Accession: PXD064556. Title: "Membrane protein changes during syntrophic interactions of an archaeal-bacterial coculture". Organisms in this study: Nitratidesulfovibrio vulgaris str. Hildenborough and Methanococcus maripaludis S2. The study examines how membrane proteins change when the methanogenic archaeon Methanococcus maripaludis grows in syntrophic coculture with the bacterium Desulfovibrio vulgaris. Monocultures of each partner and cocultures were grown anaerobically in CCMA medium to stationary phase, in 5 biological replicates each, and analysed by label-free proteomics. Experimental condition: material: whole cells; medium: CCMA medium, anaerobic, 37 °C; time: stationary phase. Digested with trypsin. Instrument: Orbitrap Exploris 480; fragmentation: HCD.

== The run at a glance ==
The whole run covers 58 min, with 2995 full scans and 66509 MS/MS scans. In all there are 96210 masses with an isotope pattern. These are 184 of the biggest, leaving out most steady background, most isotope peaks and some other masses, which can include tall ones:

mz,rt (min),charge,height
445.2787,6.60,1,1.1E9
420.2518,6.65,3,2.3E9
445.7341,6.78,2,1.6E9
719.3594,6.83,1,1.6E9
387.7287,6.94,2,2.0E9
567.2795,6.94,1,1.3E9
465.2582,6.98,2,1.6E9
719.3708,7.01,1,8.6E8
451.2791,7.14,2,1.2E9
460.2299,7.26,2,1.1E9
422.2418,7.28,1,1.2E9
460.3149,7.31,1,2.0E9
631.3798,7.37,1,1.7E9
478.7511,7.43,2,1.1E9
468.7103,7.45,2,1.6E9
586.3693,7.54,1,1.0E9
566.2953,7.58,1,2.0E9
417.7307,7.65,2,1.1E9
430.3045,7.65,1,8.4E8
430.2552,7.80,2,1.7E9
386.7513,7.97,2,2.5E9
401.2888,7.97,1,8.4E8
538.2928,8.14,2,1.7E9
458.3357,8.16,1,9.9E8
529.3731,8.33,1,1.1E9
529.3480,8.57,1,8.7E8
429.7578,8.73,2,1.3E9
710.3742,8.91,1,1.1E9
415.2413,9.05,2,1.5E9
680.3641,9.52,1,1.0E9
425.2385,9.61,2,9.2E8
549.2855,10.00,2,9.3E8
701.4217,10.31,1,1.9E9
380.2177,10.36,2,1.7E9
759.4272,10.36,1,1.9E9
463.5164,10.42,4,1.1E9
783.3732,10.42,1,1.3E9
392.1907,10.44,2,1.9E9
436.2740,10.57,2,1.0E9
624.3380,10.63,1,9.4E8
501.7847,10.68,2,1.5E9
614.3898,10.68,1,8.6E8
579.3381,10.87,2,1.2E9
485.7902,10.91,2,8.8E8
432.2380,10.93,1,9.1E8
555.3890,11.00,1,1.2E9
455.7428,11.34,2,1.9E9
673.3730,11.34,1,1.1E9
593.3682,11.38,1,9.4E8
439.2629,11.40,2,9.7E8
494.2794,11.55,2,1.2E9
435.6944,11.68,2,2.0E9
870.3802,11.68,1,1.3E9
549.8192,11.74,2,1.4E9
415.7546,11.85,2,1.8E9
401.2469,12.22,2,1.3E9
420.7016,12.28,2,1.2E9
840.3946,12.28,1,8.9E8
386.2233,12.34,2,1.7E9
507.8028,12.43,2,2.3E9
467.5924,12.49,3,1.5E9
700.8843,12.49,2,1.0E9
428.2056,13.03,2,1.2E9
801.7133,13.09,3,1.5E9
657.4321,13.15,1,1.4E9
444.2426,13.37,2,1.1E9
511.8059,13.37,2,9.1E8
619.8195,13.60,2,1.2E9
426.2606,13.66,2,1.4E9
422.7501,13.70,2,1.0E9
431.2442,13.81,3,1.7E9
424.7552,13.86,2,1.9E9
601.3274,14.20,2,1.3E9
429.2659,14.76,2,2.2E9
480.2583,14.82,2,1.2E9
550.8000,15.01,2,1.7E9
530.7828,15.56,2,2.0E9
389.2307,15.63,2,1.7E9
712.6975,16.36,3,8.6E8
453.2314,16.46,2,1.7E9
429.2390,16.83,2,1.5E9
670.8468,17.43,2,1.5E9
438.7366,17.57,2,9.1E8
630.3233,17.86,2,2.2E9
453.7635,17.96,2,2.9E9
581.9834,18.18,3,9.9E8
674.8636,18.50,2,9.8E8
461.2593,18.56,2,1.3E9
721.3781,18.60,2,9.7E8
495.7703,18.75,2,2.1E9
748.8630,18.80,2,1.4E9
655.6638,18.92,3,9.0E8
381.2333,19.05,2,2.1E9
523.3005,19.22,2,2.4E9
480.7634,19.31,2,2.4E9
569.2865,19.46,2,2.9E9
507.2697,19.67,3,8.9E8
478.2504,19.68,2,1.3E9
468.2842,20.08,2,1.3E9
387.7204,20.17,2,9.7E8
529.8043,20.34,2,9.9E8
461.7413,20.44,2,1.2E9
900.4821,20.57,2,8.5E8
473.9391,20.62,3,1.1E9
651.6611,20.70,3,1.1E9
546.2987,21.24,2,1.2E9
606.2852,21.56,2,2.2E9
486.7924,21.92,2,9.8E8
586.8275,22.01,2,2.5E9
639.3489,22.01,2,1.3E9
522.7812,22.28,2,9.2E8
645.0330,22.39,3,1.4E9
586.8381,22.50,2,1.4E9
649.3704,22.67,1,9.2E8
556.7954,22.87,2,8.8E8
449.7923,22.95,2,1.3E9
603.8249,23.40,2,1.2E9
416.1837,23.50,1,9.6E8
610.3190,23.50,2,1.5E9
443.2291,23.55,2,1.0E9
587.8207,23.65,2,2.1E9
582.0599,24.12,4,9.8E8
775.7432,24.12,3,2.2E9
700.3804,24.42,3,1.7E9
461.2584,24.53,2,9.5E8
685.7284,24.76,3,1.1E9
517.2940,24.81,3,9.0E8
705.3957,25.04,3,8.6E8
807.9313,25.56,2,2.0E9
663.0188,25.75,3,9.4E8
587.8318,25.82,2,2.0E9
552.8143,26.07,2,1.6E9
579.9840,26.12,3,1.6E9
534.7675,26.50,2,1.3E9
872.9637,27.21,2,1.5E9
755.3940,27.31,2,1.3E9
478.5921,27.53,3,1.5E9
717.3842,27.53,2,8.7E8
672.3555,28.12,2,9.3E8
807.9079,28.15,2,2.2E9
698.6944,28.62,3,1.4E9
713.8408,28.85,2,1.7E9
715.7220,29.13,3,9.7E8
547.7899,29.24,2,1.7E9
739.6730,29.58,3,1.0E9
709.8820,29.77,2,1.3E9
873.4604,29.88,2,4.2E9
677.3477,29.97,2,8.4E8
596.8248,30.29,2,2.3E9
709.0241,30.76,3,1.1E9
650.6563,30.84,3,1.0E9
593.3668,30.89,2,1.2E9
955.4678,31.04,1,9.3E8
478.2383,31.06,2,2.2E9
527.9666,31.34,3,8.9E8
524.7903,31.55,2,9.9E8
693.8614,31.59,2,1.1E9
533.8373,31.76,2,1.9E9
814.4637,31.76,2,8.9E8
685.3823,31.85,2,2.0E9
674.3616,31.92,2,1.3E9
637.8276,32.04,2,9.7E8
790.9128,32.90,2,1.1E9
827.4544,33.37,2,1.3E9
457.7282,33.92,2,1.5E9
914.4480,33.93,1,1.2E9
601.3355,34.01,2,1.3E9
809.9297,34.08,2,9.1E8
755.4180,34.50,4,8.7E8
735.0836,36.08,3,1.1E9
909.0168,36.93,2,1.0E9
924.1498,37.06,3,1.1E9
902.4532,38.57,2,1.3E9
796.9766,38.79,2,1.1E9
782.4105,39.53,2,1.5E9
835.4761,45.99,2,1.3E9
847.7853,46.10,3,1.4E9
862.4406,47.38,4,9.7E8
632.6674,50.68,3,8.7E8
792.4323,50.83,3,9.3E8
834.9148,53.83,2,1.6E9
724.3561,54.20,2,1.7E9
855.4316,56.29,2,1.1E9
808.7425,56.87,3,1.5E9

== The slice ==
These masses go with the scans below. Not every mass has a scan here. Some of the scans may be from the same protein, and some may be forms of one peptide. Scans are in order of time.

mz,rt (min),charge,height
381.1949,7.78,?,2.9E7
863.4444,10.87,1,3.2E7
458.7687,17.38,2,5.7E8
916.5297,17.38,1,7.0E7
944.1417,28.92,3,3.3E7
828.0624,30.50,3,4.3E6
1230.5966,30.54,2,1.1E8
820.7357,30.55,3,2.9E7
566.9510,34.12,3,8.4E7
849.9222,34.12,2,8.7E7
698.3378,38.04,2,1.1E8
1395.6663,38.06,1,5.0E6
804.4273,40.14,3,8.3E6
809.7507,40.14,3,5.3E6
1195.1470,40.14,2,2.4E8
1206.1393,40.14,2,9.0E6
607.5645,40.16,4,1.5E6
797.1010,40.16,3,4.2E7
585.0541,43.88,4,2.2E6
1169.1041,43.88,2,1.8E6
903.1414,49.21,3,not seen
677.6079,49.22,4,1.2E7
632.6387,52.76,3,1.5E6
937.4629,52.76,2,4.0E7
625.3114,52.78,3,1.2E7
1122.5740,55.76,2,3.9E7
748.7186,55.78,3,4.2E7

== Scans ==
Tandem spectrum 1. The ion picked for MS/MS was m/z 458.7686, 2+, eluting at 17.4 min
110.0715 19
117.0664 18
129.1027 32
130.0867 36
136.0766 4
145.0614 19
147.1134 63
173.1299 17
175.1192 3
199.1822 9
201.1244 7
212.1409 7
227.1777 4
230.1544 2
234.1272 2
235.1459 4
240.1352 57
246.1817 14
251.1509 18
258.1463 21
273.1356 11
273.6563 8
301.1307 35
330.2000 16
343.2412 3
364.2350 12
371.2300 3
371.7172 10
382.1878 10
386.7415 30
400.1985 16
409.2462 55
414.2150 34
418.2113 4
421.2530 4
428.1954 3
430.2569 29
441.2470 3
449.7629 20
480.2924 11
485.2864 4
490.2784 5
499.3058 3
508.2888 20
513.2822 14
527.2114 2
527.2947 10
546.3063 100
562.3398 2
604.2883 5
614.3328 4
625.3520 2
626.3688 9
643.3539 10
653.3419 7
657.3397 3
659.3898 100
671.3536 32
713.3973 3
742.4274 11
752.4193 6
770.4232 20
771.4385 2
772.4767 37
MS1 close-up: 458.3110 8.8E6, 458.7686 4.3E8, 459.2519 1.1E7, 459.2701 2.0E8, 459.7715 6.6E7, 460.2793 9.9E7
Fragment matches:
y1 +K: 147.1134
y2 +V: 246.1817
y3 +Y: 409.2462
y4 +H: 546.3063
y4++: 273.6563
y5 +L: 659.3898
y5++: 330.2000
y6 +L: 772.4767
y6++: 386.7415
y7++ +S: 430.2569
b2 +GS: 145.0614
b3 +L: 258.1463
b4 +L: 371.2300
b5 +H: 508.2888
b6 +Y: 671.3536
b7 +V: 770.4232
y1-H2O: 129.1027
y1-NH3: 130.0867
y7-H2O++: 421.2530
b3-H2O: 240.1352
b5-H2O: 490.2784
b6-H2O: 653.3419
b7-H2O: 752.4193
a2: 117.0664
a5: 480.2924
a6: 643.3539
a7: 742.4274
prec-H2O++: 449.7629
internal-SL-CO: 173.1299
internal-LL-CO: 199.1822
internal-SL: 201.1244
internal-LL: 227.1777
internal-LH: 251.1509
internal-HY-CO: 273.1356
internal-HY: 301.1307
internal-LLH: 364.2350
internal-HYV: 400.1985
internal-LHY: 414.2150
internal-LHYV: 513.2822
immonium H: 110.0715
immonium Y: 136.0766
Match: GSLLHYVK
Reliability: 99%

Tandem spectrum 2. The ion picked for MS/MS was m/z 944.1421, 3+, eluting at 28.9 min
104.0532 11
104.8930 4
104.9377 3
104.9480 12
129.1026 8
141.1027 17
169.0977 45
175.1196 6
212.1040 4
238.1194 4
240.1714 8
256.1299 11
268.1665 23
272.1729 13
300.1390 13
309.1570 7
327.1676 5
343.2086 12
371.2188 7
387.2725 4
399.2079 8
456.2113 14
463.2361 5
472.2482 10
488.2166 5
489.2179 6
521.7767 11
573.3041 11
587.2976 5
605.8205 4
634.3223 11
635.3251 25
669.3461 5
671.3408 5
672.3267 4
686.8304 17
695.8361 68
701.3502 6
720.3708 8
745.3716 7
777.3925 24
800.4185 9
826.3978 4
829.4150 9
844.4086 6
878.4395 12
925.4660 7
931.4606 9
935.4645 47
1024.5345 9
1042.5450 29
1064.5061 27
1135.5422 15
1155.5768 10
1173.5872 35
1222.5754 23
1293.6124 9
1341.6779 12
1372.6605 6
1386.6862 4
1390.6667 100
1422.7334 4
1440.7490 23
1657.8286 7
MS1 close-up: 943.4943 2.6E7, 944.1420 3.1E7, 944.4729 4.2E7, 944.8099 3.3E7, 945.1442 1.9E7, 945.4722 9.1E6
Fragment matches:
y1 +R: 175.1196
y2 +P: 272.1729
y3 +A: 343.2086
y5 +TE: 573.3041
y6 +F: 720.3708
y7 +G: 777.3925
y8 +T: 878.4395
y9 +G: 935.4645
y10 +E: 1064.5061
y11 +A: 1135.5422
y12 +S: 1222.5754
y13 +A: 1293.6124
y14 +P: 1390.6667
y14++: 695.8361
y15++ +V: 745.3716
y17 +PA: 1657.8286
y17++: 829.4150
b8: 844.4086
b10 +VV: 1042.5450
b10++: 521.7767
b11 +M: 1173.5872
b11++: 587.2976
b13 +PA: 1341.6779
b13++: 671.3408
b14 +V: 1440.7490
y14-H2O: 1372.6605
y14-H2O++: 686.8304
b8-H2O: 826.3978
b9-H2O: 925.4660
b9-H2O++: 463.2361
b10-H2O: 1024.5345
b11-H2O: 1155.5768
b14-H2O: 1422.7334
internal-PA-CO: 141.1027
internal-PA: 169.0977
internal-PAS-H2O: 238.1194
internal-PAS: 256.1299
internal-PAV: 268.1665
internal-MPA: 300.1390
internal-PASA: 327.1676
internal-VMPA: 399.2079
internal-PASAE: 456.2113
immonium M: 104.0532
Match: EIKAGEDTVVMPAVPASAEGTGFTEAPR
Reliability: 99%

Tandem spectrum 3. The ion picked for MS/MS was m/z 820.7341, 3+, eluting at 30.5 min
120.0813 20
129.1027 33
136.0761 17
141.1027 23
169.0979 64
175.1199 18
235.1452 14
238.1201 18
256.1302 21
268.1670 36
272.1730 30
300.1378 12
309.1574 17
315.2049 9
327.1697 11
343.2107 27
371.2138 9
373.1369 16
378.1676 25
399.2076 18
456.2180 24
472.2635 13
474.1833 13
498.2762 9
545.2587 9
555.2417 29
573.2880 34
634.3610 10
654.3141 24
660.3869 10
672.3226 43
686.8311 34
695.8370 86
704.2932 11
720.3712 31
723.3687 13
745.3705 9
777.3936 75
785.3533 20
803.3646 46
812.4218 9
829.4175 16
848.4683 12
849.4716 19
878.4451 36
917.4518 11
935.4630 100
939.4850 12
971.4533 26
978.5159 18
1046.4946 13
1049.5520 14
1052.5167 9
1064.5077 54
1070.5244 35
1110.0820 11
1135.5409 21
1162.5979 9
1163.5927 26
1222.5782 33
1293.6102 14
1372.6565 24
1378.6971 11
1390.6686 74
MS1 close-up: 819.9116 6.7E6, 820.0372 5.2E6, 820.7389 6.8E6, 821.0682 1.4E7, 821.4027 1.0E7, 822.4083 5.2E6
Compared with scan 2, this peptide measures about 370.22 Da lighter. Shared peaks include that scan's y10, y11, y12, y13, y14, y14++, y15++ and y17++. Moved by the same mass: scan 2's b8 to 474.1833 (b5 here), b10 to 672.3226 (b7 here), b11 to 803.3646 (b8 here), b13 to 971.4533 (b10 here), b14 to 1070.5244 (b11 here).
Fragment matches:
y1 +R: 175.1199
y2 +P: 272.1730
y3 +A: 343.2107
y6 +FTE: 720.3712
y7 +G: 777.3936
y8 +T: 878.4451
y9 +G: 935.4630
y10 +E: 1064.5077
y11 +A: 1135.5409
y12 +S: 1222.5782
y13 +A: 1293.6102
y14 +P: 1390.6686
y14++: 695.8370
y15++ +V: 745.3705
y17++ +PA: 829.4175
b4: 373.1369
b5 +T: 474.1833
b7 +VV: 672.3226
b8 +M: 803.3646
b10 +PA: 971.4533
b11 +V: 1070.5244
y9-H2O: 917.4518
y10-H2O: 1046.4946
y14-H2O: 1372.6565
y14-H2O++: 686.8311
b6-H2O: 555.2417
b7-H2O: 654.3141
b8-H2O: 785.3533
b11-H2O: 1052.5167
internal-PA-CO: 141.1027
internal-PA: 169.0979
internal-PAS-H2O: 238.1201
internal-PAS: 256.1302
internal-PAV: 268.1670
internal-MPA: 300.1378
internal-PASA: 327.1697
internal-FTE: 378.1676
internal-VMPA: 399.2076
immonium F: 120.0813
Match: AGEDTVVMPAVPASAEGTGFTEAPR
Reliability: 99%

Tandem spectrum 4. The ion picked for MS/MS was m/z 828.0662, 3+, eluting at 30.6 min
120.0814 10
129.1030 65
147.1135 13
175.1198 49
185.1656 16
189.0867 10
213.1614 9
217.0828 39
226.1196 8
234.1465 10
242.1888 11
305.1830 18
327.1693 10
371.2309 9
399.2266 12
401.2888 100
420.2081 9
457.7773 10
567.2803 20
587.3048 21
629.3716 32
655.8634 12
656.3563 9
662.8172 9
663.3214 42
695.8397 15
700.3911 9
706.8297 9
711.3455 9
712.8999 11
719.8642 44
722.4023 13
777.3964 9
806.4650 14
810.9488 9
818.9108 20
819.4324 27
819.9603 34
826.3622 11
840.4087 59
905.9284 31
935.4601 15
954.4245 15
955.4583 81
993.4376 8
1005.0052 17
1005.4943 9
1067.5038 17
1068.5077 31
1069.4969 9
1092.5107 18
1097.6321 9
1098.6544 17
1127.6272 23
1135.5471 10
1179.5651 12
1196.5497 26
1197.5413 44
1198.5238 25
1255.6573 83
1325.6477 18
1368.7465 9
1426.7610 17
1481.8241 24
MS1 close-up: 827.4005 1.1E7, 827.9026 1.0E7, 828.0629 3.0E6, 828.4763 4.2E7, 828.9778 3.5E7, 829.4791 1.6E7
Fragment matches: no ion series assigned
Match: not identified

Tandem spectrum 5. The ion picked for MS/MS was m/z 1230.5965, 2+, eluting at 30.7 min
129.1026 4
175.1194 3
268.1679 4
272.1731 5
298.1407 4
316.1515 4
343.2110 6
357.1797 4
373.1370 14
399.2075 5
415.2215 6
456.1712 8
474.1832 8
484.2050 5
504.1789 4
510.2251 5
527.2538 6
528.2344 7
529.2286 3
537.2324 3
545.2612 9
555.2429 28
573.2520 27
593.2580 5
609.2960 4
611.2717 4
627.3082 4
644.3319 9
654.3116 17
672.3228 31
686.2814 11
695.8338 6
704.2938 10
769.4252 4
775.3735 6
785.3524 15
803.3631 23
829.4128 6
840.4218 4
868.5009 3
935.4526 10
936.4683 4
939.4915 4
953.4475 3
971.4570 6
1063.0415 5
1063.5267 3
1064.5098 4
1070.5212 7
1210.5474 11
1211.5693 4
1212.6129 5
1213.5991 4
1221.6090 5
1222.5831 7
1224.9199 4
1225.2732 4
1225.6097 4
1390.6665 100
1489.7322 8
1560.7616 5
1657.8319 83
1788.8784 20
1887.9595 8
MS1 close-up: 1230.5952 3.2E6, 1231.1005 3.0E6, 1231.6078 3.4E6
Same neutral mass as scan 3, at another charge and at about the same time. Recurring here: that scan's y2, y3, y9, y10, y12, y14, y14++ and y17++.
Fragment matches:
y1 +R: 175.1194
y2 +P: 272.1731
y3 +A: 343.2110
y9: 935.4526
y10 +E: 1064.5098
y12 +SA: 1222.5831
y14 +PA: 1390.6665
y14++: 695.8338
y15 +V: 1489.7322
y16 +A: 1560.7616
y17 +P: 1657.8319
y17++: 829.4128
y18 +M: 1788.8784
y19 +V: 1887.9595
b4: 373.1370
b5 +T: 474.1832
b6 +V: 573.2520
b7 +V: 672.3228
b8 +M: 803.3631
b10 +PA: 971.4570
b11 +V: 1070.5212
b5-H2O: 456.1712
b6-H2O: 555.2429
b7-H2O: 654.3116
b8-H2O: 785.3524
b10-H2O: 953.4475
a6: 545.2612
a7: 644.3319
a8: 775.3735
internal-PAV: 268.1679
internal-EAP: 298.1407
internal-DTV: 316.1515
internal-VMPA: 399.2075
internal-DTVV: 415.2215
Match: AGEDTVVMPAVPASAEGTGFTEAPR
Reliability: 99%

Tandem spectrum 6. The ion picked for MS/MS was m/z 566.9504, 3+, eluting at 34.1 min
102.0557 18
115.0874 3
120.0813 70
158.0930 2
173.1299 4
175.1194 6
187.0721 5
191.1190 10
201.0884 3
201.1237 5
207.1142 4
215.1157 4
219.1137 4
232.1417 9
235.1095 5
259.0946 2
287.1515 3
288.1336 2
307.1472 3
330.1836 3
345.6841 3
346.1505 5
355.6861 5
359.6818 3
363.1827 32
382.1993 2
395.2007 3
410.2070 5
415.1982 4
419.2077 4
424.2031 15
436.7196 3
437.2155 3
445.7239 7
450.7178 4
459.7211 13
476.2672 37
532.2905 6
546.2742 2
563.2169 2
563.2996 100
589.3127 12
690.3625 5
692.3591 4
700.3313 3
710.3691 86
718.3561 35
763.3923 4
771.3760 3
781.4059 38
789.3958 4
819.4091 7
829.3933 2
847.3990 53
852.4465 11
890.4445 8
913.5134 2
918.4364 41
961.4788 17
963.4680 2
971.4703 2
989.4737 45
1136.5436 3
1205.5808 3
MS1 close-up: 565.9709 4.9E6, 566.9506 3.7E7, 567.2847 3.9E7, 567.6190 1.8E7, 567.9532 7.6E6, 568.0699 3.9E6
Fragment matches:
y1 +R: 175.1194
y2 +G: 232.1417
y3 +M: 363.1827
y4 +L: 476.2672
y5 +S: 563.2996
y6 +F: 710.3691
y6++: 355.6861
y7 +A: 781.4059
y8 +A: 852.4465
b3 +FRD: 419.2077
b4 +L: 532.2905
b5 +G: 589.3127
b6 +E: 718.3561
b6++: 359.6818
b7 +E: 847.3990
b7++: 424.2031
b8 +A: 918.4364
b8++: 459.7211
b9 +A: 989.4737
b10 +F: 1136.5436
y1-NH3: 158.0930
y2-NH3: 215.1157
y5-NH3: 546.2742
y6-H2O: 692.3591
y7-H2O: 763.3923
y7-H2O++: 382.1993
y9-H2O: 963.4680
b2-NH3: 287.1515
b7-H2O: 829.3933
b7-H2O++: 415.1982
b8-H2O++: 450.7178
b9-H2O: 971.4703
a6: 690.3625
a7: 819.4091
a8: 890.4445
a9: 961.4788
internal-SL-CO: 173.1299
internal-GE: 187.0721
internal-AF-CO: 191.1190
internal-EA: 201.0884
internal-SL: 201.1237
internal-FS-CO: 207.1142
internal-AF: 219.1137
internal-FS: 235.1095
internal-EE: 259.0946
immonium E: 102.0557
immonium F: 120.0813
Match: FRDLGEEAAFSLMGR
Reliability: 99%

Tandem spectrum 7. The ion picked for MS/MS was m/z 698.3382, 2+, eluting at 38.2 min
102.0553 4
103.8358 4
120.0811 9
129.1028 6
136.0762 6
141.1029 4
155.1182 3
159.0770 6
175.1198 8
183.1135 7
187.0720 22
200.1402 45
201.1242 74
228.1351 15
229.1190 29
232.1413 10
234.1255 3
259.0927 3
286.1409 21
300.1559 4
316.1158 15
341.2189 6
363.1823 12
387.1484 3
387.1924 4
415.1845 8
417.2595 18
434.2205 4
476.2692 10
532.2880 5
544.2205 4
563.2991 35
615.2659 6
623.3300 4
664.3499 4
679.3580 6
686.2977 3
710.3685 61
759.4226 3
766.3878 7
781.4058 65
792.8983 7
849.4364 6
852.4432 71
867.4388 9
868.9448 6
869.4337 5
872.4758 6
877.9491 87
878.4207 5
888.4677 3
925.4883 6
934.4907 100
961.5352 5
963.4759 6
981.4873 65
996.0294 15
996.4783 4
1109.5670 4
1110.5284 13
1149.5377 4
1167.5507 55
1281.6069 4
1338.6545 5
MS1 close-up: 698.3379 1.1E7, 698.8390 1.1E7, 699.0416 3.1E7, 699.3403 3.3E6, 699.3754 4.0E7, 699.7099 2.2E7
Compared with scan 6, this peptide measures about 303.17 Da lighter. Recurring here: scan 6's y1, y2, y3, y4, y5, y6, y7 and y8. Shifted by that mass: that scan's b4 to 229.1190 (b2 here), b5 to 286.1409 (b3 here), b6 to 415.1845 (b4 here), b8 to 615.2659 (b6 here), b9 to 686.2977 (b7 here).
Fragment matches:
y1 +R: 175.1198
y2 +G: 232.1413
y3 +M: 363.1823
y4 +L: 476.2692
y5 +S: 563.2991
y6 +F: 710.3685
y7 +A: 781.4058
y8 +A: 852.4432
y9 +E: 981.4873
y10 +E: 1110.5284
y11 +G: 1167.5507
b2 +DL: 229.1190
b3 +G: 286.1409
b4 +E: 415.1845
b6 +EA: 615.2659
b7 +A: 686.2977
y9-H2O: 963.4759
y11-H2O: 1149.5377
a2: 201.1242
internal-GE-CO: 159.0770
internal-GE: 187.0720
internal-EE: 259.0927
internal-LGE: 300.1559
internal-GEE: 316.1158
immonium E: 102.0553
immonium F: 120.0811
Match: DLGEEAAFSLMGR
Reliability: 99%
Probable co-eluting peptide: NLLGLFRGDLETSFDKGGR (3+), giving b2 228.1351, b3 341.2189, y4 417.2595, y5 532.2880, y6 679.3580, y7 766.3878, y8 867.4388, y9 996.4783, y10 1109.5670, y12 1281.6069

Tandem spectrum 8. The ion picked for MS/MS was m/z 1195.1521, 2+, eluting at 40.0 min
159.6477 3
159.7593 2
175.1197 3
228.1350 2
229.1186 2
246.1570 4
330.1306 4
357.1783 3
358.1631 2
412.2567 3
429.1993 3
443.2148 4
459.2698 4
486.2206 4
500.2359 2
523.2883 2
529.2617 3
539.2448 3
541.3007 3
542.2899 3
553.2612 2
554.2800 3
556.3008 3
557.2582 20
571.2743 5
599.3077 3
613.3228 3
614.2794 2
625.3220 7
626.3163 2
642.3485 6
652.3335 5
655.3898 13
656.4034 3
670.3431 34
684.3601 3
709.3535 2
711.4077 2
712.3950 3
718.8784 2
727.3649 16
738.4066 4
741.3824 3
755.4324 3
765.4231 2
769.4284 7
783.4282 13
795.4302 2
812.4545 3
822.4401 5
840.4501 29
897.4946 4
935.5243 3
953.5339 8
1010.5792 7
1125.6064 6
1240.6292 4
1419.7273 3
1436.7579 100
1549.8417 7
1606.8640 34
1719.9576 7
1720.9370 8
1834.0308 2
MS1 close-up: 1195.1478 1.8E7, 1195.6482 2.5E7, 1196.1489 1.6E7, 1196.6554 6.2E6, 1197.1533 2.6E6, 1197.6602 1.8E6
Fragment matches:
y1 +R: 175.1197
y2 +A: 246.1570
y4 +NV: 459.2698
y6 +PV: 655.3898
y7 +N: 769.4284
y8 +Q: 897.4946
y9 +I: 1010.5792
y10 +D: 1125.6064
y11 +D: 1240.6292
y13 +PV: 1436.7579
y13++: 718.8784
y14 +I: 1549.8417
y15 +G: 1606.8640
y16 +I: 1719.9576
b3 +GAV: 228.1350
b4 +E: 357.1783
b5 +E: 486.2206
b6 +A: 557.2582
b7 +L: 670.3431
b8 +I: 783.4282
b9 +G: 840.4501
b10 +I: 953.5339
y13-NH3: 1419.7273
b6-H2O: 539.2448
b7-H2O: 652.3335
b8-H2O: 765.4231
b9-H2O: 822.4401
b10-H2O: 935.5243
a6: 529.2617
a7: 642.3485
a8: 755.4324
a9: 812.4545
internal-VE: 229.1186
internal-EEA: 330.1306
internal-VEE: 358.1631
internal-AVEE: 429.1993
internal-EEAL: 443.2148
Match: GAVEEALIGIPVDDIQNPVNVAR
Reliability: 99%

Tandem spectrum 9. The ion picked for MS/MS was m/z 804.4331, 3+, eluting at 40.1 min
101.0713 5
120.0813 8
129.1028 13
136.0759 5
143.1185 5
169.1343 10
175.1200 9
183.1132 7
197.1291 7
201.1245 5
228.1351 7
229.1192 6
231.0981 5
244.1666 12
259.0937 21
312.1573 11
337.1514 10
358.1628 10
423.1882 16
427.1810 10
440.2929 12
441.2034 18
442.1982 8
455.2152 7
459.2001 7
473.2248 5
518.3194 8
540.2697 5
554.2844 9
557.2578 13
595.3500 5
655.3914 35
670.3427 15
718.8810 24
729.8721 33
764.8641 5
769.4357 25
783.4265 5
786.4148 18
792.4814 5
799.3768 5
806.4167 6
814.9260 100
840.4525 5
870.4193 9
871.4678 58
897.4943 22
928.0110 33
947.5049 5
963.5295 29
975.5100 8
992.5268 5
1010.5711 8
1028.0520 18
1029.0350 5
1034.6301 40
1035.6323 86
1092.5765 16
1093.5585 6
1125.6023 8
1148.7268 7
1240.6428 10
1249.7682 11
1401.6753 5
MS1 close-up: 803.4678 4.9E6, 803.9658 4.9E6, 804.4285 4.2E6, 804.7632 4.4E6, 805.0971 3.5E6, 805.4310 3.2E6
Fragment matches: no ion series assigned
Match: unidentified

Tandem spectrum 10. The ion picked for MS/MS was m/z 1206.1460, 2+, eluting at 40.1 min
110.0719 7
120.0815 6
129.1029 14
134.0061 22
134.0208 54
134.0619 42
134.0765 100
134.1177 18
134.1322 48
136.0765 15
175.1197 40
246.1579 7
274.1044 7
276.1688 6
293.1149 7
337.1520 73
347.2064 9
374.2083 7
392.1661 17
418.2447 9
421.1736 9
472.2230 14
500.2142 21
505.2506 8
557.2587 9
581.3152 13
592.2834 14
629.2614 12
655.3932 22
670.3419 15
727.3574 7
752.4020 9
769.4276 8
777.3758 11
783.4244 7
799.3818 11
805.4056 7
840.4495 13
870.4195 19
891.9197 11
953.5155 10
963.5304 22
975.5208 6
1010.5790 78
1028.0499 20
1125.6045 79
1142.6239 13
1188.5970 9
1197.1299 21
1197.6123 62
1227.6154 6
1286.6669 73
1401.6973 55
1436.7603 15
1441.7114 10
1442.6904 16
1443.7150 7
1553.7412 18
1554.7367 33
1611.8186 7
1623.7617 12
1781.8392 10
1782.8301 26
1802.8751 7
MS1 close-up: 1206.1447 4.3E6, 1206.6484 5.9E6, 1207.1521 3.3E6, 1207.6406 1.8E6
Fragment matches: no ion series assigned
Match: none found

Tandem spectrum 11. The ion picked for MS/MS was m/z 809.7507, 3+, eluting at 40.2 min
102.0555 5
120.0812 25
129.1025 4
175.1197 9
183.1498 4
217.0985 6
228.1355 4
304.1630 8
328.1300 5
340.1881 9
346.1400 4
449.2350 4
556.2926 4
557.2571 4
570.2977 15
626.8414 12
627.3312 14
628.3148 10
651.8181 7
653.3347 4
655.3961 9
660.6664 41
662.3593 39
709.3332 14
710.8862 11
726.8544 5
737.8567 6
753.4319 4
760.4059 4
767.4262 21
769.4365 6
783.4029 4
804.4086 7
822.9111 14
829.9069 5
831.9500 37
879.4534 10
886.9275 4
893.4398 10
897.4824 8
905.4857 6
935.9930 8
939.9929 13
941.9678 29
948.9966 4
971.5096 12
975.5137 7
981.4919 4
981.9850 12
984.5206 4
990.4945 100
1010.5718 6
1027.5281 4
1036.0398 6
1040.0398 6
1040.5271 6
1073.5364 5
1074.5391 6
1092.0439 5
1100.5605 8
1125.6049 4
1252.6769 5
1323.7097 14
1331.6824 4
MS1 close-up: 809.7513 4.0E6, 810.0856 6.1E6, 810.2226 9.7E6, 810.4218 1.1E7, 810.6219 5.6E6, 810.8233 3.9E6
Compared with scan 8, this peptide measures about 37.94 Da heavier. The peaks in common include scan 8's b3, b6, y1, y6, y7, y8, y9 and y10. Shifted by that mass, divided by the ion's charge: that scan's y13++ to 737.8567.
Fragment matches:
y1 +R: 175.1197
y6: 655.3961
y7 +N: 769.4365
y8 +Q: 897.4824
y9 +I: 1010.5718
y10 +D: 1125.6049
y13++ +PVD[Cation:K]: 737.8567
y15++ +GI: 822.9111
y16++ +I: 879.4534
y17++ +L: 935.9930
y18++ +A: 971.5096
y19++ +E: 1036.0398
y20++ +E: 1100.5605
b3 +GAV: 228.1355
b6 +EEA: 557.2571
y19-NH3++: 1027.5281
y20-NH3++: 1092.0439
immonium E: 102.0555
Match: GAVEEALIGIPVDDIQNPVNVAR with a potassium ion in place of a proton (+37.956 Da); the site is not settled
Reliability: 90%

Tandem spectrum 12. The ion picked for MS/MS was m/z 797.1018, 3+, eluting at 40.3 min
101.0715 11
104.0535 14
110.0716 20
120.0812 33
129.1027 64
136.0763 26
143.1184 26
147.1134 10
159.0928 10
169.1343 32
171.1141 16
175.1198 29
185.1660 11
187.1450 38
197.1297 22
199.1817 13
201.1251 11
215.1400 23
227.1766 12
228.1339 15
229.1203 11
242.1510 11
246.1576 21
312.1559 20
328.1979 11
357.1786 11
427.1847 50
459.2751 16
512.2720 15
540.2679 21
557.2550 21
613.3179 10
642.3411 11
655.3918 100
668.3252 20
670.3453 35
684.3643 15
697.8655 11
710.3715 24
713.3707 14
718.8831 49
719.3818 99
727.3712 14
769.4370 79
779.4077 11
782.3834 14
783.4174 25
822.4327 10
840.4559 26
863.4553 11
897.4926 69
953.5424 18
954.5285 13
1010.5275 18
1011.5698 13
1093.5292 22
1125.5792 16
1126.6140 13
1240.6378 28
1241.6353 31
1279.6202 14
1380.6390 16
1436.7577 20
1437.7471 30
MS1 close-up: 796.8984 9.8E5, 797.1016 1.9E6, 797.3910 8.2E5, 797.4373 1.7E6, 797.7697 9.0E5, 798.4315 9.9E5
Same neutral mass as scan 8, at another charge and at about the same time. Recurring here: scan 8's y2, y4, y6, y7, y8, y11, y13 and y13++.
Fragment matches:
y1 +R: 175.1198
y2 +A: 246.1576
y4 +NV: 459.2751
y6 +PV: 655.3918
y6++: 328.1979
y7 +N: 769.4370
y8 +Q: 897.4926
y11 +DDI: 1240.6378
y13 +PV: 1436.7577
y13++: 718.8831
b3 +GAV: 228.1339
b4 +E: 357.1786
b6 +EA: 557.2550
b7 +L: 670.3453
b8 +I: 783.4174
b9 +G: 840.4559
b10 +I: 953.5424
y13-NH3++: 710.3715
b9-H2O: 822.4327
a2: 101.0715
internal-AV-CO: 143.1184
internal-PV-CO: 169.1343
internal-AV: 171.1141
internal-PV: 197.1297
internal-LI-CO: 199.1817
internal-VE-CO: 201.1251
internal-LI: 227.1766
internal-VE: 229.1203
internal-IQ: 242.1510
internal-PVD: 312.1559
internal-PVDD: 427.1847
internal-PVDDI: 540.2679
internal-PVDDIQ: 668.3252
y11 M+1: 1241.6353
Match: GAVEEALIGIPVDDIQNPVNVAR
Reliability: 99%

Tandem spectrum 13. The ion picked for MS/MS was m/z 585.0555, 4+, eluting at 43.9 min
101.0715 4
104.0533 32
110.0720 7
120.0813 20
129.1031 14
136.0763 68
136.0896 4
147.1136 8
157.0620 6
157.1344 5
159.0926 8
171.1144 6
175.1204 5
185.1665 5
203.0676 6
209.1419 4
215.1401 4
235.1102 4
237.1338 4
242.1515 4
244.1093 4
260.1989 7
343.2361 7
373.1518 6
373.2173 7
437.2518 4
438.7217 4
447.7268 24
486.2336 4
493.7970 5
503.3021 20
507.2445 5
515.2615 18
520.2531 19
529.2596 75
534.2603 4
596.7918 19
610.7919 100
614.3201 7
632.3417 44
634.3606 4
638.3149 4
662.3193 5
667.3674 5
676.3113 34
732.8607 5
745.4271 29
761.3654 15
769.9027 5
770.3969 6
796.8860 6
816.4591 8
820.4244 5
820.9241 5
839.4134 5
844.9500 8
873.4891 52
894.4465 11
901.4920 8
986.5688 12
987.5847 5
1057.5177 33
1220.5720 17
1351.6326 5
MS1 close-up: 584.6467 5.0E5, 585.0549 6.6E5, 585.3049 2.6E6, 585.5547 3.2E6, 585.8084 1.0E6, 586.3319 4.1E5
Fragment matches:
y1 +K: 147.1136
y2 +L: 260.1989
y4 +GW: 503.3021
y5 +E: 632.3417
y6 +I: 745.4271
y6++: 373.2173
y7 +A: 816.4591
y8 +G: 873.4891
y8++: 437.2518
y9 +L: 986.5688
y9++: 493.7970
b2 +HV: 237.1338
b8: 894.4465
b8++: 447.7268
b9 +Y: 1057.5177
b9++: 529.2596
b10 +Y: 1220.5720
b10++: 610.7919
b11 +M: 1351.6326
b11++: 676.3113
b12++ +L: 732.8607
b13++ +G: 761.3654
b14++ +A: 796.8860
y1-H2O: 129.1031
b8-H2O++: 438.7217
b9-H2O++: 520.2531
a2: 209.1419
internal-VA: 171.1144
internal-LGA: 242.1515
internal-GW: 244.1093
internal-EGW: 373.1518
internal-RAEE: 486.2336
immonium M: 104.0533
immonium H: 110.0720
immonium Y: 136.0763
immonium W: 159.0926
Match: HVARAEETYYMLGAIEGWLK
Reliability: 90%

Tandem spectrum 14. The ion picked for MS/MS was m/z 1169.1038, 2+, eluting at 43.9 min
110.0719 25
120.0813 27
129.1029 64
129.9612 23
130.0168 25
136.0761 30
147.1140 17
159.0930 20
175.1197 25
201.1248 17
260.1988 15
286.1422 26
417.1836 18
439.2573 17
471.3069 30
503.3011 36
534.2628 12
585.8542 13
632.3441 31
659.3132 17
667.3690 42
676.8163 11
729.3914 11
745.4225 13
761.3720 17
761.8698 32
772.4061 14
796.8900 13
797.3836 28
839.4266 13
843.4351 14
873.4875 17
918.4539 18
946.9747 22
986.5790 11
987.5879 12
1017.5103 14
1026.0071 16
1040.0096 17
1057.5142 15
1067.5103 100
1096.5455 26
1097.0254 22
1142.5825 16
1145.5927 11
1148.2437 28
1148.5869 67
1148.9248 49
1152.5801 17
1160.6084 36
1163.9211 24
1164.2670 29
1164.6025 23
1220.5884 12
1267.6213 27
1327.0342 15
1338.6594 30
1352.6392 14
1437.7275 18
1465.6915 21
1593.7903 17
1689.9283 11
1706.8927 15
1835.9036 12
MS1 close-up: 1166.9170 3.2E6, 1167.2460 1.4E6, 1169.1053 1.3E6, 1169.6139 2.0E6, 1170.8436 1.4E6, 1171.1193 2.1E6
The same neutral mass as scan 13, in a different charge state and at about the same time. The peaks in common include that scan's b14++, y1, y2, y4, y5, y6, y8 and y9.
Fragment matches:
y1 +K: 147.1140
y2 +L: 260.1988
y4 +GW: 503.3011
y5 +E: 632.3441
y6 +I: 745.4225
y8 +GA: 873.4875
y9 +L: 986.5790
b9: 1057.5142
b10 +Y: 1220.5884
b13++ +MLG: 761.3720
b14++ +A: 796.8900
y1-H2O: 129.1029
immonium H: 110.0719
immonium Y: 136.0761
immonium W: 159.0930
y9 M+1: 987.5879
Match: HVARAEETYYMLGAIEGWLK
Reliability: 90%

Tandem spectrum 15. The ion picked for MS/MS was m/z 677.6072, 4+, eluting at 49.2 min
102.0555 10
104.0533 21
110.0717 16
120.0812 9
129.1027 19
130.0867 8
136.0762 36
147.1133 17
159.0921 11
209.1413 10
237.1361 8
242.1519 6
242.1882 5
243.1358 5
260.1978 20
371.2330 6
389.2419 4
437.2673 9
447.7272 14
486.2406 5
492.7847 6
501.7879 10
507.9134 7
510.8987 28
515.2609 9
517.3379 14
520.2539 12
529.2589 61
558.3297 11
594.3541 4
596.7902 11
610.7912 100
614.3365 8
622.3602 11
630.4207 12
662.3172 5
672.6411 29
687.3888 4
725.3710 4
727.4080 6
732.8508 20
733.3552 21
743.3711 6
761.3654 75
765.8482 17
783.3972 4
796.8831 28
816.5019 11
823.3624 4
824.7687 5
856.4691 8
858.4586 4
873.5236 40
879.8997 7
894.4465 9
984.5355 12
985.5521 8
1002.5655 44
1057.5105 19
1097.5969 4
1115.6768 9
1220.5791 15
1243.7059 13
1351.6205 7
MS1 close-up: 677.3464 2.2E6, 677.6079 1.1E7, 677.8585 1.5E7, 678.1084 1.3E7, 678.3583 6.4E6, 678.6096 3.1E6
Compared with scan 14, the neutral mass is about 370.21 Da heavier. Recurring here: scan 14's b9, b10, b13++, b14++, y1 and y2. Moved by the same mass: that scan's y4 to 873.5236 (y7 here), y5 to 1002.5655 (y8 here), y8 to 1243.7059 (y11 here).
Fragment matches:
y1 +K: 147.1133
y2 +I: 260.1978
y3 +E: 389.2419
y4 +K: 517.3379
y5 +L: 630.4207
y6 +W: 816.5019
y7 +G: 873.5236
y7++: 437.2673
y8 +E: 1002.5655
y8++: 501.7879
y9++ +I: 558.3297
y11 +GA: 1243.7059
y11++: 622.3602
b2 +HV: 237.1361
b8: 894.4465
b8++: 447.7272
b9 +Y: 1057.5105
b9++: 529.2589
b10 +Y: 1220.5791
b10++: 610.7912
b11 +M: 1351.6205
b12++ +L: 732.8508
b13++ +G: 761.3654
b13+++: 507.9134
b14++ +A: 796.8831
y1-H2O: 129.1027
y1-NH3: 130.0867
y2-H2O: 242.1882
y3-H2O: 371.2330
y8-H2O++: 492.7847
b9-H2O++: 520.2539
a2: 209.1413
internal-LGA: 242.1519
internal-IE: 243.1358
internal-IEGW: 486.2406
immonium E: 102.0555
immonium M: 104.0533
immonium H: 110.0717
immonium Y: 136.0762
immonium W: 159.0921
b12++ M+1: 733.3552
Match: HVARAEETYYMLGAIEGWLKEIK
Reliability: 99%

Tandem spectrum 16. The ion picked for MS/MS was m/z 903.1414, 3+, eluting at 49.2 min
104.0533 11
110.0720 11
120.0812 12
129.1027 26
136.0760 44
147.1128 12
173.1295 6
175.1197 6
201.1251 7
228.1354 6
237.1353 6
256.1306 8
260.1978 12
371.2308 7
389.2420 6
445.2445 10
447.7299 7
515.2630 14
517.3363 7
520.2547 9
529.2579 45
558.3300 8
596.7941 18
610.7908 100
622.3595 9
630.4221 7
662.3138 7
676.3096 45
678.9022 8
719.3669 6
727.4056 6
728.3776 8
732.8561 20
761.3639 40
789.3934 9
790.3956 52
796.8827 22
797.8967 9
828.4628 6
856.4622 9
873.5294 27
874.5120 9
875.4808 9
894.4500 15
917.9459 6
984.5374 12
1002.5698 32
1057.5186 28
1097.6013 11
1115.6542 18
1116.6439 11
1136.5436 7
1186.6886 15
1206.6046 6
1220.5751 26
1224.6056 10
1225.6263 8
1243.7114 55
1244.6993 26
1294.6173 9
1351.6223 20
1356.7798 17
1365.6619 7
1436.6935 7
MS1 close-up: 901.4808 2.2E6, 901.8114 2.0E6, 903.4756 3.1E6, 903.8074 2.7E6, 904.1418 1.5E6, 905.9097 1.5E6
Same neutral mass as scan 15, in a different charge state and at about the same time. Shared peaks include scan 15's y3, y4, y5, y7, y8, y9++, y11 and y11++.
Fragment matches:
y1 +K: 147.1128
y2 +I: 260.1978
y3 +E: 389.2420
y4 +K: 517.3363
y5 +L: 630.4221
y7 +GW: 873.5294
y8 +E: 1002.5698
y9 +I: 1115.6542
y9++: 558.3300
y10 +A: 1186.6886
y11 +G: 1243.7114
y11++: 622.3595
y12 +L: 1356.7798
y12++: 678.9022
b2 +HV: 237.1353
b8: 894.4500
b8++: 447.7299
b9 +Y: 1057.5186
b9++: 529.2579
b10 +Y: 1220.5751
b10++: 610.7908
b11 +M: 1351.6223
b11++: 676.3096
b12++ +L: 732.8561
b13++ +G: 761.3639
b14++ +A: 796.8827
b16++ +IE: 917.9459
b21++: 1224.6056
y1-H2O: 129.1027
y3-H2O: 371.2308
b9-H2O++: 520.2547
immonium M: 104.0533
immonium H: 110.0720
immonium Y: 136.0760
Match: HVARAEETYYMLGAIEGWLKEIK
Reliability: 99%

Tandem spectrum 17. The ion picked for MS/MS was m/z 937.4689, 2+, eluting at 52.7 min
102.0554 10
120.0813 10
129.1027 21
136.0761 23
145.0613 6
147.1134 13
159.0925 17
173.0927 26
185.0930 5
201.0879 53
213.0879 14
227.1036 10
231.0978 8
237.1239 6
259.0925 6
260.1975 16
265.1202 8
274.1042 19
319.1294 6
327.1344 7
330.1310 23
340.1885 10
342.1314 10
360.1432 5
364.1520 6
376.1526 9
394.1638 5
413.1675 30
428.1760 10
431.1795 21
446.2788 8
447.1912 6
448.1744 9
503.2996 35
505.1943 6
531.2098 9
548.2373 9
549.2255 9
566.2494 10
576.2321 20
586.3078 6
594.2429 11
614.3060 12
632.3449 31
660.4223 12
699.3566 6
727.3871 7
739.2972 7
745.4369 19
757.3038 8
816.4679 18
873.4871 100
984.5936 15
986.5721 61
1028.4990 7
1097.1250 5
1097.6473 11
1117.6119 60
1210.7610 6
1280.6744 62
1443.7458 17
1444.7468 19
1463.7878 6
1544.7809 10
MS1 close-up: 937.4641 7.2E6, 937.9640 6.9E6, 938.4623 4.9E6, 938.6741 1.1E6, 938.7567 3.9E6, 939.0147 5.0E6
Compared with scan 13, the neutral mass is about 463.27 Da lighter. Recurring here: that scan's y1, y2, y4, y5, y7, y8 and y9. Moved by the same mass: scan 13's b8 to 431.1795 (b4 here), b9 to 594.2429 (b5 here), b10 to 757.3038 (b6 here).
Fragment matches:
y1 +K: 147.1134
y2 +L: 260.1975
y3 +W: 446.2788
y4 +G: 503.2996
y5 +E: 632.3449
y7 +AI: 816.4679
y8 +G: 873.4871
y9 +L: 986.5721
y10 +M: 1117.6119
y11 +Y: 1280.6744
y12 +Y: 1443.7458
y13 +T: 1544.7809
b2 +AE: 201.0879
b3 +E: 330.1310
b4 +T: 431.1795
b5 +Y: 594.2429
b6 +Y: 757.3038
y1-H2O: 129.1027
b4-H2O: 413.1675
b5-H2O: 576.2321
b6-H2O: 739.2972
a2: 173.0927
a5: 566.2494
internal-ET-H2O: 213.0879
internal-ET: 231.0978
internal-TY-CO: 237.1239
internal-EE: 259.0925
internal-TY: 265.1202
internal-YY: 327.1344
internal-EET-H2O: 342.1314
internal-EET: 360.1432
internal-ETY-H2O: 376.1526
internal-ETY: 394.1638
immonium E: 102.0554
immonium Y: 136.0761
immonium W: 159.0925
y12 M+1: 1444.7468
Match: AEETYYMLGAIEGWLK
Reliability: 90%

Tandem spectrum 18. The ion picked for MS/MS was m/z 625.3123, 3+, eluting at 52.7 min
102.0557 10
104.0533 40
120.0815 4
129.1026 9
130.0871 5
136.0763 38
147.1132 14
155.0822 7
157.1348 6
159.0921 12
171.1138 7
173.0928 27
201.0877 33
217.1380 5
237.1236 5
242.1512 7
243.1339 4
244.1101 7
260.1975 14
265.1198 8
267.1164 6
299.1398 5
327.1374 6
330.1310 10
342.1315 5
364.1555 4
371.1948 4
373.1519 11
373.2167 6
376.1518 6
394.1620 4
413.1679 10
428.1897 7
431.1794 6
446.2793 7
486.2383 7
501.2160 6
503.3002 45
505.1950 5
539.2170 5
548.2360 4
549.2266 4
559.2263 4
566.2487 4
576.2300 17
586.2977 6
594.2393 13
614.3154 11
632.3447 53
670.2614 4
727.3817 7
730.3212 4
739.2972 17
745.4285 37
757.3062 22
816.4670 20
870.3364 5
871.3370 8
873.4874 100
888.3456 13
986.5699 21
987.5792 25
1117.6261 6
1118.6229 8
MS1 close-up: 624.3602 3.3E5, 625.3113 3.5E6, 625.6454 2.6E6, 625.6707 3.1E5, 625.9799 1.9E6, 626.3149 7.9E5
Same neutral mass as scan 17, at another charge and at about the same time. Shared peaks include that scan's y1, y2, y3, y4, y5, y7, y8 and y9.
Fragment matches:
y1 +K: 147.1132
y2 +L: 260.1975
y3 +W: 446.2793
y4 +G: 503.3002
y5 +E: 632.3447
y6 +I: 745.4285
y6++: 373.2167
y7 +A: 816.4670
y8 +G: 873.4874
y9 +L: 986.5699
b2 +AE: 201.0877
b3 +E: 330.1310
b4 +T: 431.1794
b5 +Y: 594.2393
b6 +Y: 757.3062
b7 +M: 888.3456
y1-H2O: 129.1026
y1-NH3: 130.0871
b4-H2O: 413.1679
b5-H2O: 576.2300
b6-H2O: 739.2972
b7-H2O: 870.3364
a2: 173.0928
a5: 566.2487
internal-LG: 171.1138
internal-TY-CO: 237.1236
internal-LGA: 242.1512
internal-IE: 243.1339
internal-GW: 244.1101
internal-TY: 265.1198
internal-YY-CO: 299.1398
internal-YY: 327.1374
internal-GAIE: 371.1948
internal-EGW: 373.1519
internal-ETY-H2O: 376.1518
internal-ETY: 394.1620
internal-IEGW: 486.2383
internal-TYYM: 559.2263
immonium E: 102.0557
immonium M: 104.0533
immonium Y: 136.0763
immonium W: 159.0921
y9 M+1: 987.5792
Match: AEETYYMLGAIEGWLK
Reliability: 99%

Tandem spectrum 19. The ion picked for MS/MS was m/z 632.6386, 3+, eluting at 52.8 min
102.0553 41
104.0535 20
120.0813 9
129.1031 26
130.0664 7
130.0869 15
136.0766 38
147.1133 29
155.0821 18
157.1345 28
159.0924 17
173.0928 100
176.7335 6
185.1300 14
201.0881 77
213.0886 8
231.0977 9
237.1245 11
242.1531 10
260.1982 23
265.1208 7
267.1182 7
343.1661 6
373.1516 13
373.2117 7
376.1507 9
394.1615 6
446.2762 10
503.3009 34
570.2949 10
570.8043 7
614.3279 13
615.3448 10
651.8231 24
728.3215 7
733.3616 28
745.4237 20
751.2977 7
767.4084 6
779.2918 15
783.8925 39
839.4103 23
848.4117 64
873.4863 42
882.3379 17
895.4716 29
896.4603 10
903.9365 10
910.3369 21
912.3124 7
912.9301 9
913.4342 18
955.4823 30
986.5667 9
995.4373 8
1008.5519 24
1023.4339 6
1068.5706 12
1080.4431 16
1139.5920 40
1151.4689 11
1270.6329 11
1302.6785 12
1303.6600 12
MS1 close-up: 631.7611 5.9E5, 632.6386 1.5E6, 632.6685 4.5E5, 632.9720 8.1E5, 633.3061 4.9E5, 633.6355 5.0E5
Fragment matches: no ion series assigned
Match: no peptide assigned

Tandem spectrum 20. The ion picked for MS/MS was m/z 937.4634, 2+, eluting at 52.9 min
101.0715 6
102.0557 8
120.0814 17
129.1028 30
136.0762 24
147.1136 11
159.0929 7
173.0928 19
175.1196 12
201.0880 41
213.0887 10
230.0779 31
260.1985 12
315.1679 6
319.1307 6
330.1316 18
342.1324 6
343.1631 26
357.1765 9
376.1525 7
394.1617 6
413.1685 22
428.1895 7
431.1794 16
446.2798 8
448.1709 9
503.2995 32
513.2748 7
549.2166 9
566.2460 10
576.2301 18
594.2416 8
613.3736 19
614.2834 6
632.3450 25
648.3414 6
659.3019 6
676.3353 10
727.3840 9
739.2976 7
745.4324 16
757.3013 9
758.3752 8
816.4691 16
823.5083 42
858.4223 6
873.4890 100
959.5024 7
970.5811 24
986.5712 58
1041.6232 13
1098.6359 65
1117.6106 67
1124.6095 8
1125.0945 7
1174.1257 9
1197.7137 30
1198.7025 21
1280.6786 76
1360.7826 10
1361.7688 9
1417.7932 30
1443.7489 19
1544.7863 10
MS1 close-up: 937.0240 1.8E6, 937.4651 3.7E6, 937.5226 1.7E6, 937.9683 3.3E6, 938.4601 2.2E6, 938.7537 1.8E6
The same neutral mass as scan 18, at another charge and at about the same time. The peaks in common include scan 18's y2, y3, y4, y5, y6, y7, y8 and y9.
Fragment matches:
y1 +K: 147.1136
y2 +L: 260.1985
y3 +W: 446.2798
y4 +G: 503.2995
y5 +E: 632.3450
y6 +I: 745.4324
y7 +A: 816.4691
y8 +G: 873.4890
y9 +L: 986.5712
y10 +M: 1117.6106
y11 +Y: 1280.6786
y12 +Y: 1443.7489
y13 +T: 1544.7863
b2 +AE: 201.0880
b3 +E: 330.1316
b4 +T: 431.1794
b5 +Y: 594.2416
b6 +Y: 757.3013
y1-H2O: 129.1028
b4-H2O: 413.1685
b5-H2O: 576.2301
b6-H2O: 739.2976
a2: 173.0928
a5: 566.2460
internal-ETY-H2O: 376.1525
internal-ETY: 394.1617
immonium E: 102.0557
immonium Y: 136.0762
immonium W: 159.0929
Match: AEETYYMLGAIEGWLK
Reliability: 99%

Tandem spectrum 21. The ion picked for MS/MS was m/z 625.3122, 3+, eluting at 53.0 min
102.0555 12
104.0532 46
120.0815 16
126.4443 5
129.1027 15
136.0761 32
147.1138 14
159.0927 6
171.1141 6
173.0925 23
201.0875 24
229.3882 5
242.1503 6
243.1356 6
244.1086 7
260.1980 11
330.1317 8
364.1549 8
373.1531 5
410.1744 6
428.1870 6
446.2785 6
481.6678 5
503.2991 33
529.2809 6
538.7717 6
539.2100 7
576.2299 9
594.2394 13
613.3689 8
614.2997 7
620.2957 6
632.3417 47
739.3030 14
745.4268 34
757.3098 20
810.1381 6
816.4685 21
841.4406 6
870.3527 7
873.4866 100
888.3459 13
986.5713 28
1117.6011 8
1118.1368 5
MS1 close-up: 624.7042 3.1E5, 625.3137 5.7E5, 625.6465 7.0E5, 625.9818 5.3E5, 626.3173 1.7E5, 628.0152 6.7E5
The same precursor as scan 18 and at about the same time. Shared peaks include scan 18's y2, y3, y4, y5, y6, y7, y8 and y9.
Fragment matches:
y1 +K: 147.1138
y2 +L: 260.1980
y3 +W: 446.2785
y4 +G: 503.2991
y5 +E: 632.3417
y6 +I: 745.4268
y7 +A: 816.4685
y8 +G: 873.4866
y9 +L: 986.5713
y10 +M: 1117.6011
b2 +AE: 201.0875
b3 +E: 330.1317
b5 +TY: 594.2394
b6 +Y: 757.3098
b7 +M: 888.3459
y1-H2O: 129.1027
b5-H2O: 576.2299
b6-H2O: 739.3030
a2: 173.0925
internal-LG: 171.1141
internal-LGA: 242.1503
internal-IE: 243.1356
internal-GW: 244.1086
internal-EGW: 373.1531
internal-TYY-H2O: 410.1744
internal-TYY: 428.1870
immonium E: 102.0555
immonium M: 104.0532
immonium Y: 136.0761
immonium W: 159.0927
Match: AEETYYMLGAIEGWLK
Reliability: 99%

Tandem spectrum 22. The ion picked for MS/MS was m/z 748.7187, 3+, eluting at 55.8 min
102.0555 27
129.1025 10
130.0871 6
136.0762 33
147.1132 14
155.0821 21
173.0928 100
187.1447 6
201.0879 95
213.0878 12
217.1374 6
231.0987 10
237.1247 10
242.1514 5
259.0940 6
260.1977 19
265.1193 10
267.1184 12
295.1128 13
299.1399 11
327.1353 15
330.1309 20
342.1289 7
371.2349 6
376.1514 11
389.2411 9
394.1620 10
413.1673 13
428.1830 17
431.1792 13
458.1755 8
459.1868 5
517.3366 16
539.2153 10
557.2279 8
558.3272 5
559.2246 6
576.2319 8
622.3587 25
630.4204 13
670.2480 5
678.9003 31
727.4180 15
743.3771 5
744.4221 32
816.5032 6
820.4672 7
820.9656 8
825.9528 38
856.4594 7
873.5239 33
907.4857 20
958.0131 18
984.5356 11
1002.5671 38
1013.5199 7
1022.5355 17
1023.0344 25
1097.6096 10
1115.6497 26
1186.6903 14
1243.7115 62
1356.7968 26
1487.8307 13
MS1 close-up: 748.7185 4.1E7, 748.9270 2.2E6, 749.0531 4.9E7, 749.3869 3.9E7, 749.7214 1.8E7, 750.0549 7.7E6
Against scan 17, this peptide measures about 370.21 Da heavier. Shared peaks include scan 17's b2, b3, b4, y1 and y2. Moved by the same mass: scan 17's y3 to 816.5032 (y6 here), y4 to 873.5239 (y7 here), y5 to 1002.5671 (y8 here), y7 to 1186.6903 (y10 here), y8 to 1243.7115 (y11 here).
Fragment matches:
y1 +K: 147.1132
y2 +I: 260.1977
y3 +E: 389.2411
y4 +K: 517.3366
y5 +L: 630.4204
y6 +W: 816.5032
y7 +G: 873.5239
y8 +E: 1002.5671
y9 +I: 1115.6497
y9++: 558.3272
y10 +A: 1186.6903
y11 +G: 1243.7115
y11++: 622.3587
y12 +L: 1356.7968
y12++: 678.9003
y13 +M: 1487.8307
y13++: 744.4221
y14++ +Y: 825.9528
y15++ +Y: 907.4857
y16++ +T: 958.0131
y17++ +E: 1022.5355
b2 +AE: 201.0879
b3 +E: 330.1309
b4 +T: 431.1792
y1-H2O: 129.1025
y1-NH3: 130.0871
y3-H2O: 371.2349
y17-H2O++: 1013.5199
b4-H2O: 413.1673
b5-H2O: 576.2319
a2: 173.0928
internal-ET-H2O: 213.0878
internal-ET: 231.0987
internal-TY-CO: 237.1247
internal-LGA: 242.1514
internal-EE: 259.0940
internal-TY: 265.1193
internal-YM-CO: 267.1184
internal-YM: 295.1128
internal-YY-CO: 299.1399
internal-YY: 327.1353
internal-ETY-H2O: 376.1514
internal-ETY: 394.1620
internal-TYY: 428.1830
internal-YYM: 458.1755
internal-ETYY: 557.2279
internal-TYYM: 559.2246
immonium E: 102.0555
immonium Y: 136.0762
y17++ M+1: 1023.0344
Match: AEETYYMLGAIEGWLKEIK
Reliability: 99%

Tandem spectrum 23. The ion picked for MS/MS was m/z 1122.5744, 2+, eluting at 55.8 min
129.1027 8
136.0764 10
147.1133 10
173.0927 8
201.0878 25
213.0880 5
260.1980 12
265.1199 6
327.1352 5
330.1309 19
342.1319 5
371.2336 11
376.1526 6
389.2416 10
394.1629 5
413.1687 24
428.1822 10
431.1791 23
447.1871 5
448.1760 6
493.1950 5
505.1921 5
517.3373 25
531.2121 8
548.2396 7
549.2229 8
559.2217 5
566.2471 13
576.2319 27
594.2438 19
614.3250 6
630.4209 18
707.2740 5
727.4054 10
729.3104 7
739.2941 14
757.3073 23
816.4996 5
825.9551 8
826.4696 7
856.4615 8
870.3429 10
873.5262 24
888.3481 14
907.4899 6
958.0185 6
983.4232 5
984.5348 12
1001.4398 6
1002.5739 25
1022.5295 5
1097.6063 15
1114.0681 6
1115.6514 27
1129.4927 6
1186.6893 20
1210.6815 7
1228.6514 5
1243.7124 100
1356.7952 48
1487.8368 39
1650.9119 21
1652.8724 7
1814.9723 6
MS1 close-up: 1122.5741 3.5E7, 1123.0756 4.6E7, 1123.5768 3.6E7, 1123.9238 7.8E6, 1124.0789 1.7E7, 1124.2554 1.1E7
Same neutral mass as scan 22, in a different charge state and at about the same time. Recurring here: scan 22's y10, y11, y12, y13, y14++, y15++, y16++ and y17++.
Fragment matches:
y1 +K: 147.1133
y2 +I: 260.1980
y3 +E: 389.2416
y4 +K: 517.3373
y5 +L: 630.4209
y6 +W: 816.4996
y7 +G: 873.5262
y8 +E: 1002.5739
y9 +I: 1115.6514
y10 +A: 1186.6893
y11 +G: 1243.7124
y12 +L: 1356.7952
y13 +M: 1487.8368
y14 +Y: 1650.9119
y14++: 825.9551
y15++ +Y: 907.4899
y16++ +T: 958.0185
y17++ +E: 1022.5295
b2 +AE: 201.0878
b3 +E: 330.1309
b4 +T: 431.1791
b5 +Y: 594.2438
b6 +Y: 757.3073
b7 +M: 888.3481
b8 +L: 1001.4398
b10 +GA: 1129.4927
y1-H2O: 129.1027
y3-H2O: 371.2336
b4-H2O: 413.1687
b5-H2O: 576.2319
b6-H2O: 739.2941
b7-H2O: 870.3429
b8-H2O: 983.4232
a2: 173.0927
a5: 566.2471
a6: 729.3104
prec-NH3++: 1114.0681
internal-TY: 265.1199
internal-YY: 327.1352
internal-ETY-H2O: 376.1526
internal-ETY: 394.1629
internal-TYY: 428.1822
internal-TYYM: 559.2217
immonium Y: 136.0764
Match: AEETYYMLGAIEGWLKEIK
Reliability: 99%

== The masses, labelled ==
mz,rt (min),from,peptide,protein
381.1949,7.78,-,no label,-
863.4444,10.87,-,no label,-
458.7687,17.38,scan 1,GSLLHYVK,hysA
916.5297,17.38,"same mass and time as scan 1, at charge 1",GSLLHYVK,hysA
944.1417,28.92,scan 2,EIKAGEDTVVMPAVPASAEGTGFTEAPR,hysA
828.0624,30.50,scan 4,no label,-
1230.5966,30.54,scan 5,AGEDTVVMPAVPASAEGTGFTEAPR,hysA
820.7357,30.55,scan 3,AGEDTVVMPAVPASAEGTGFTEAPR,hysA
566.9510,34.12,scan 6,FRDLGEEAAFSLMGR,hysA
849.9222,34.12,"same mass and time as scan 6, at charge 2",FRDLGEEAAFSLMGR,hysA
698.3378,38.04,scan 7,DLGEEAAFSLMGR,hysA
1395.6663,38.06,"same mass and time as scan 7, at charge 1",DLGEEAAFSLMGR,hysA
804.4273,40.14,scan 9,no label,-
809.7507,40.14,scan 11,"GAVEEALIGIPVDDIQNPVNVAR, carrying a potassium ion in place of a proton (+37.956 Da) at an undetermined site",hysA
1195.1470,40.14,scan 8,GAVEEALIGIPVDDIQNPVNVAR,hysA
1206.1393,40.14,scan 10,no label,-
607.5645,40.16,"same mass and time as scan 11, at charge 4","GAVEEALIGIPVDDIQNPVNVAR plus a potassium ion in place of a proton (+37.956 Da), site not determined",hysA
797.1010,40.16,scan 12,GAVEEALIGIPVDDIQNPVNVAR,hysA
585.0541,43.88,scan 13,HVARAEETYYMLGAIEGWLK,hysA
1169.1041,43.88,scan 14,HVARAEETYYMLGAIEGWLK,hysA
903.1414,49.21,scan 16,HVARAEETYYMLGAIEGWLKEIK,hysA
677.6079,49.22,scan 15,HVARAEETYYMLGAIEGWLKEIK,hysA
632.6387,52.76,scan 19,no label,-
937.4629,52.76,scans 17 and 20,AEETYYMLGAIEGWLK,hysA
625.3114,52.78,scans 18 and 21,AEETYYMLGAIEGWLK,hysA
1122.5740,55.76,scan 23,AEETYYMLGAIEGWLKEIK,hysA
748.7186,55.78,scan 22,AEETYYMLGAIEGWLKEIK,hysA

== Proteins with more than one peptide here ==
- Scans 1, 2, 3, 5, 6, 7, 8, 11, 12, 13, 14, 15, 16, 17, 18, 20, 21, 22 and 23: 10 peptides of Periplasmic [NiFe] hydrogenase large subunit (hysA, Q72AS3, Nitratidesulfovibrio vulgaris). These scans cover residues 360-430 and 459-481 of its 510 residues.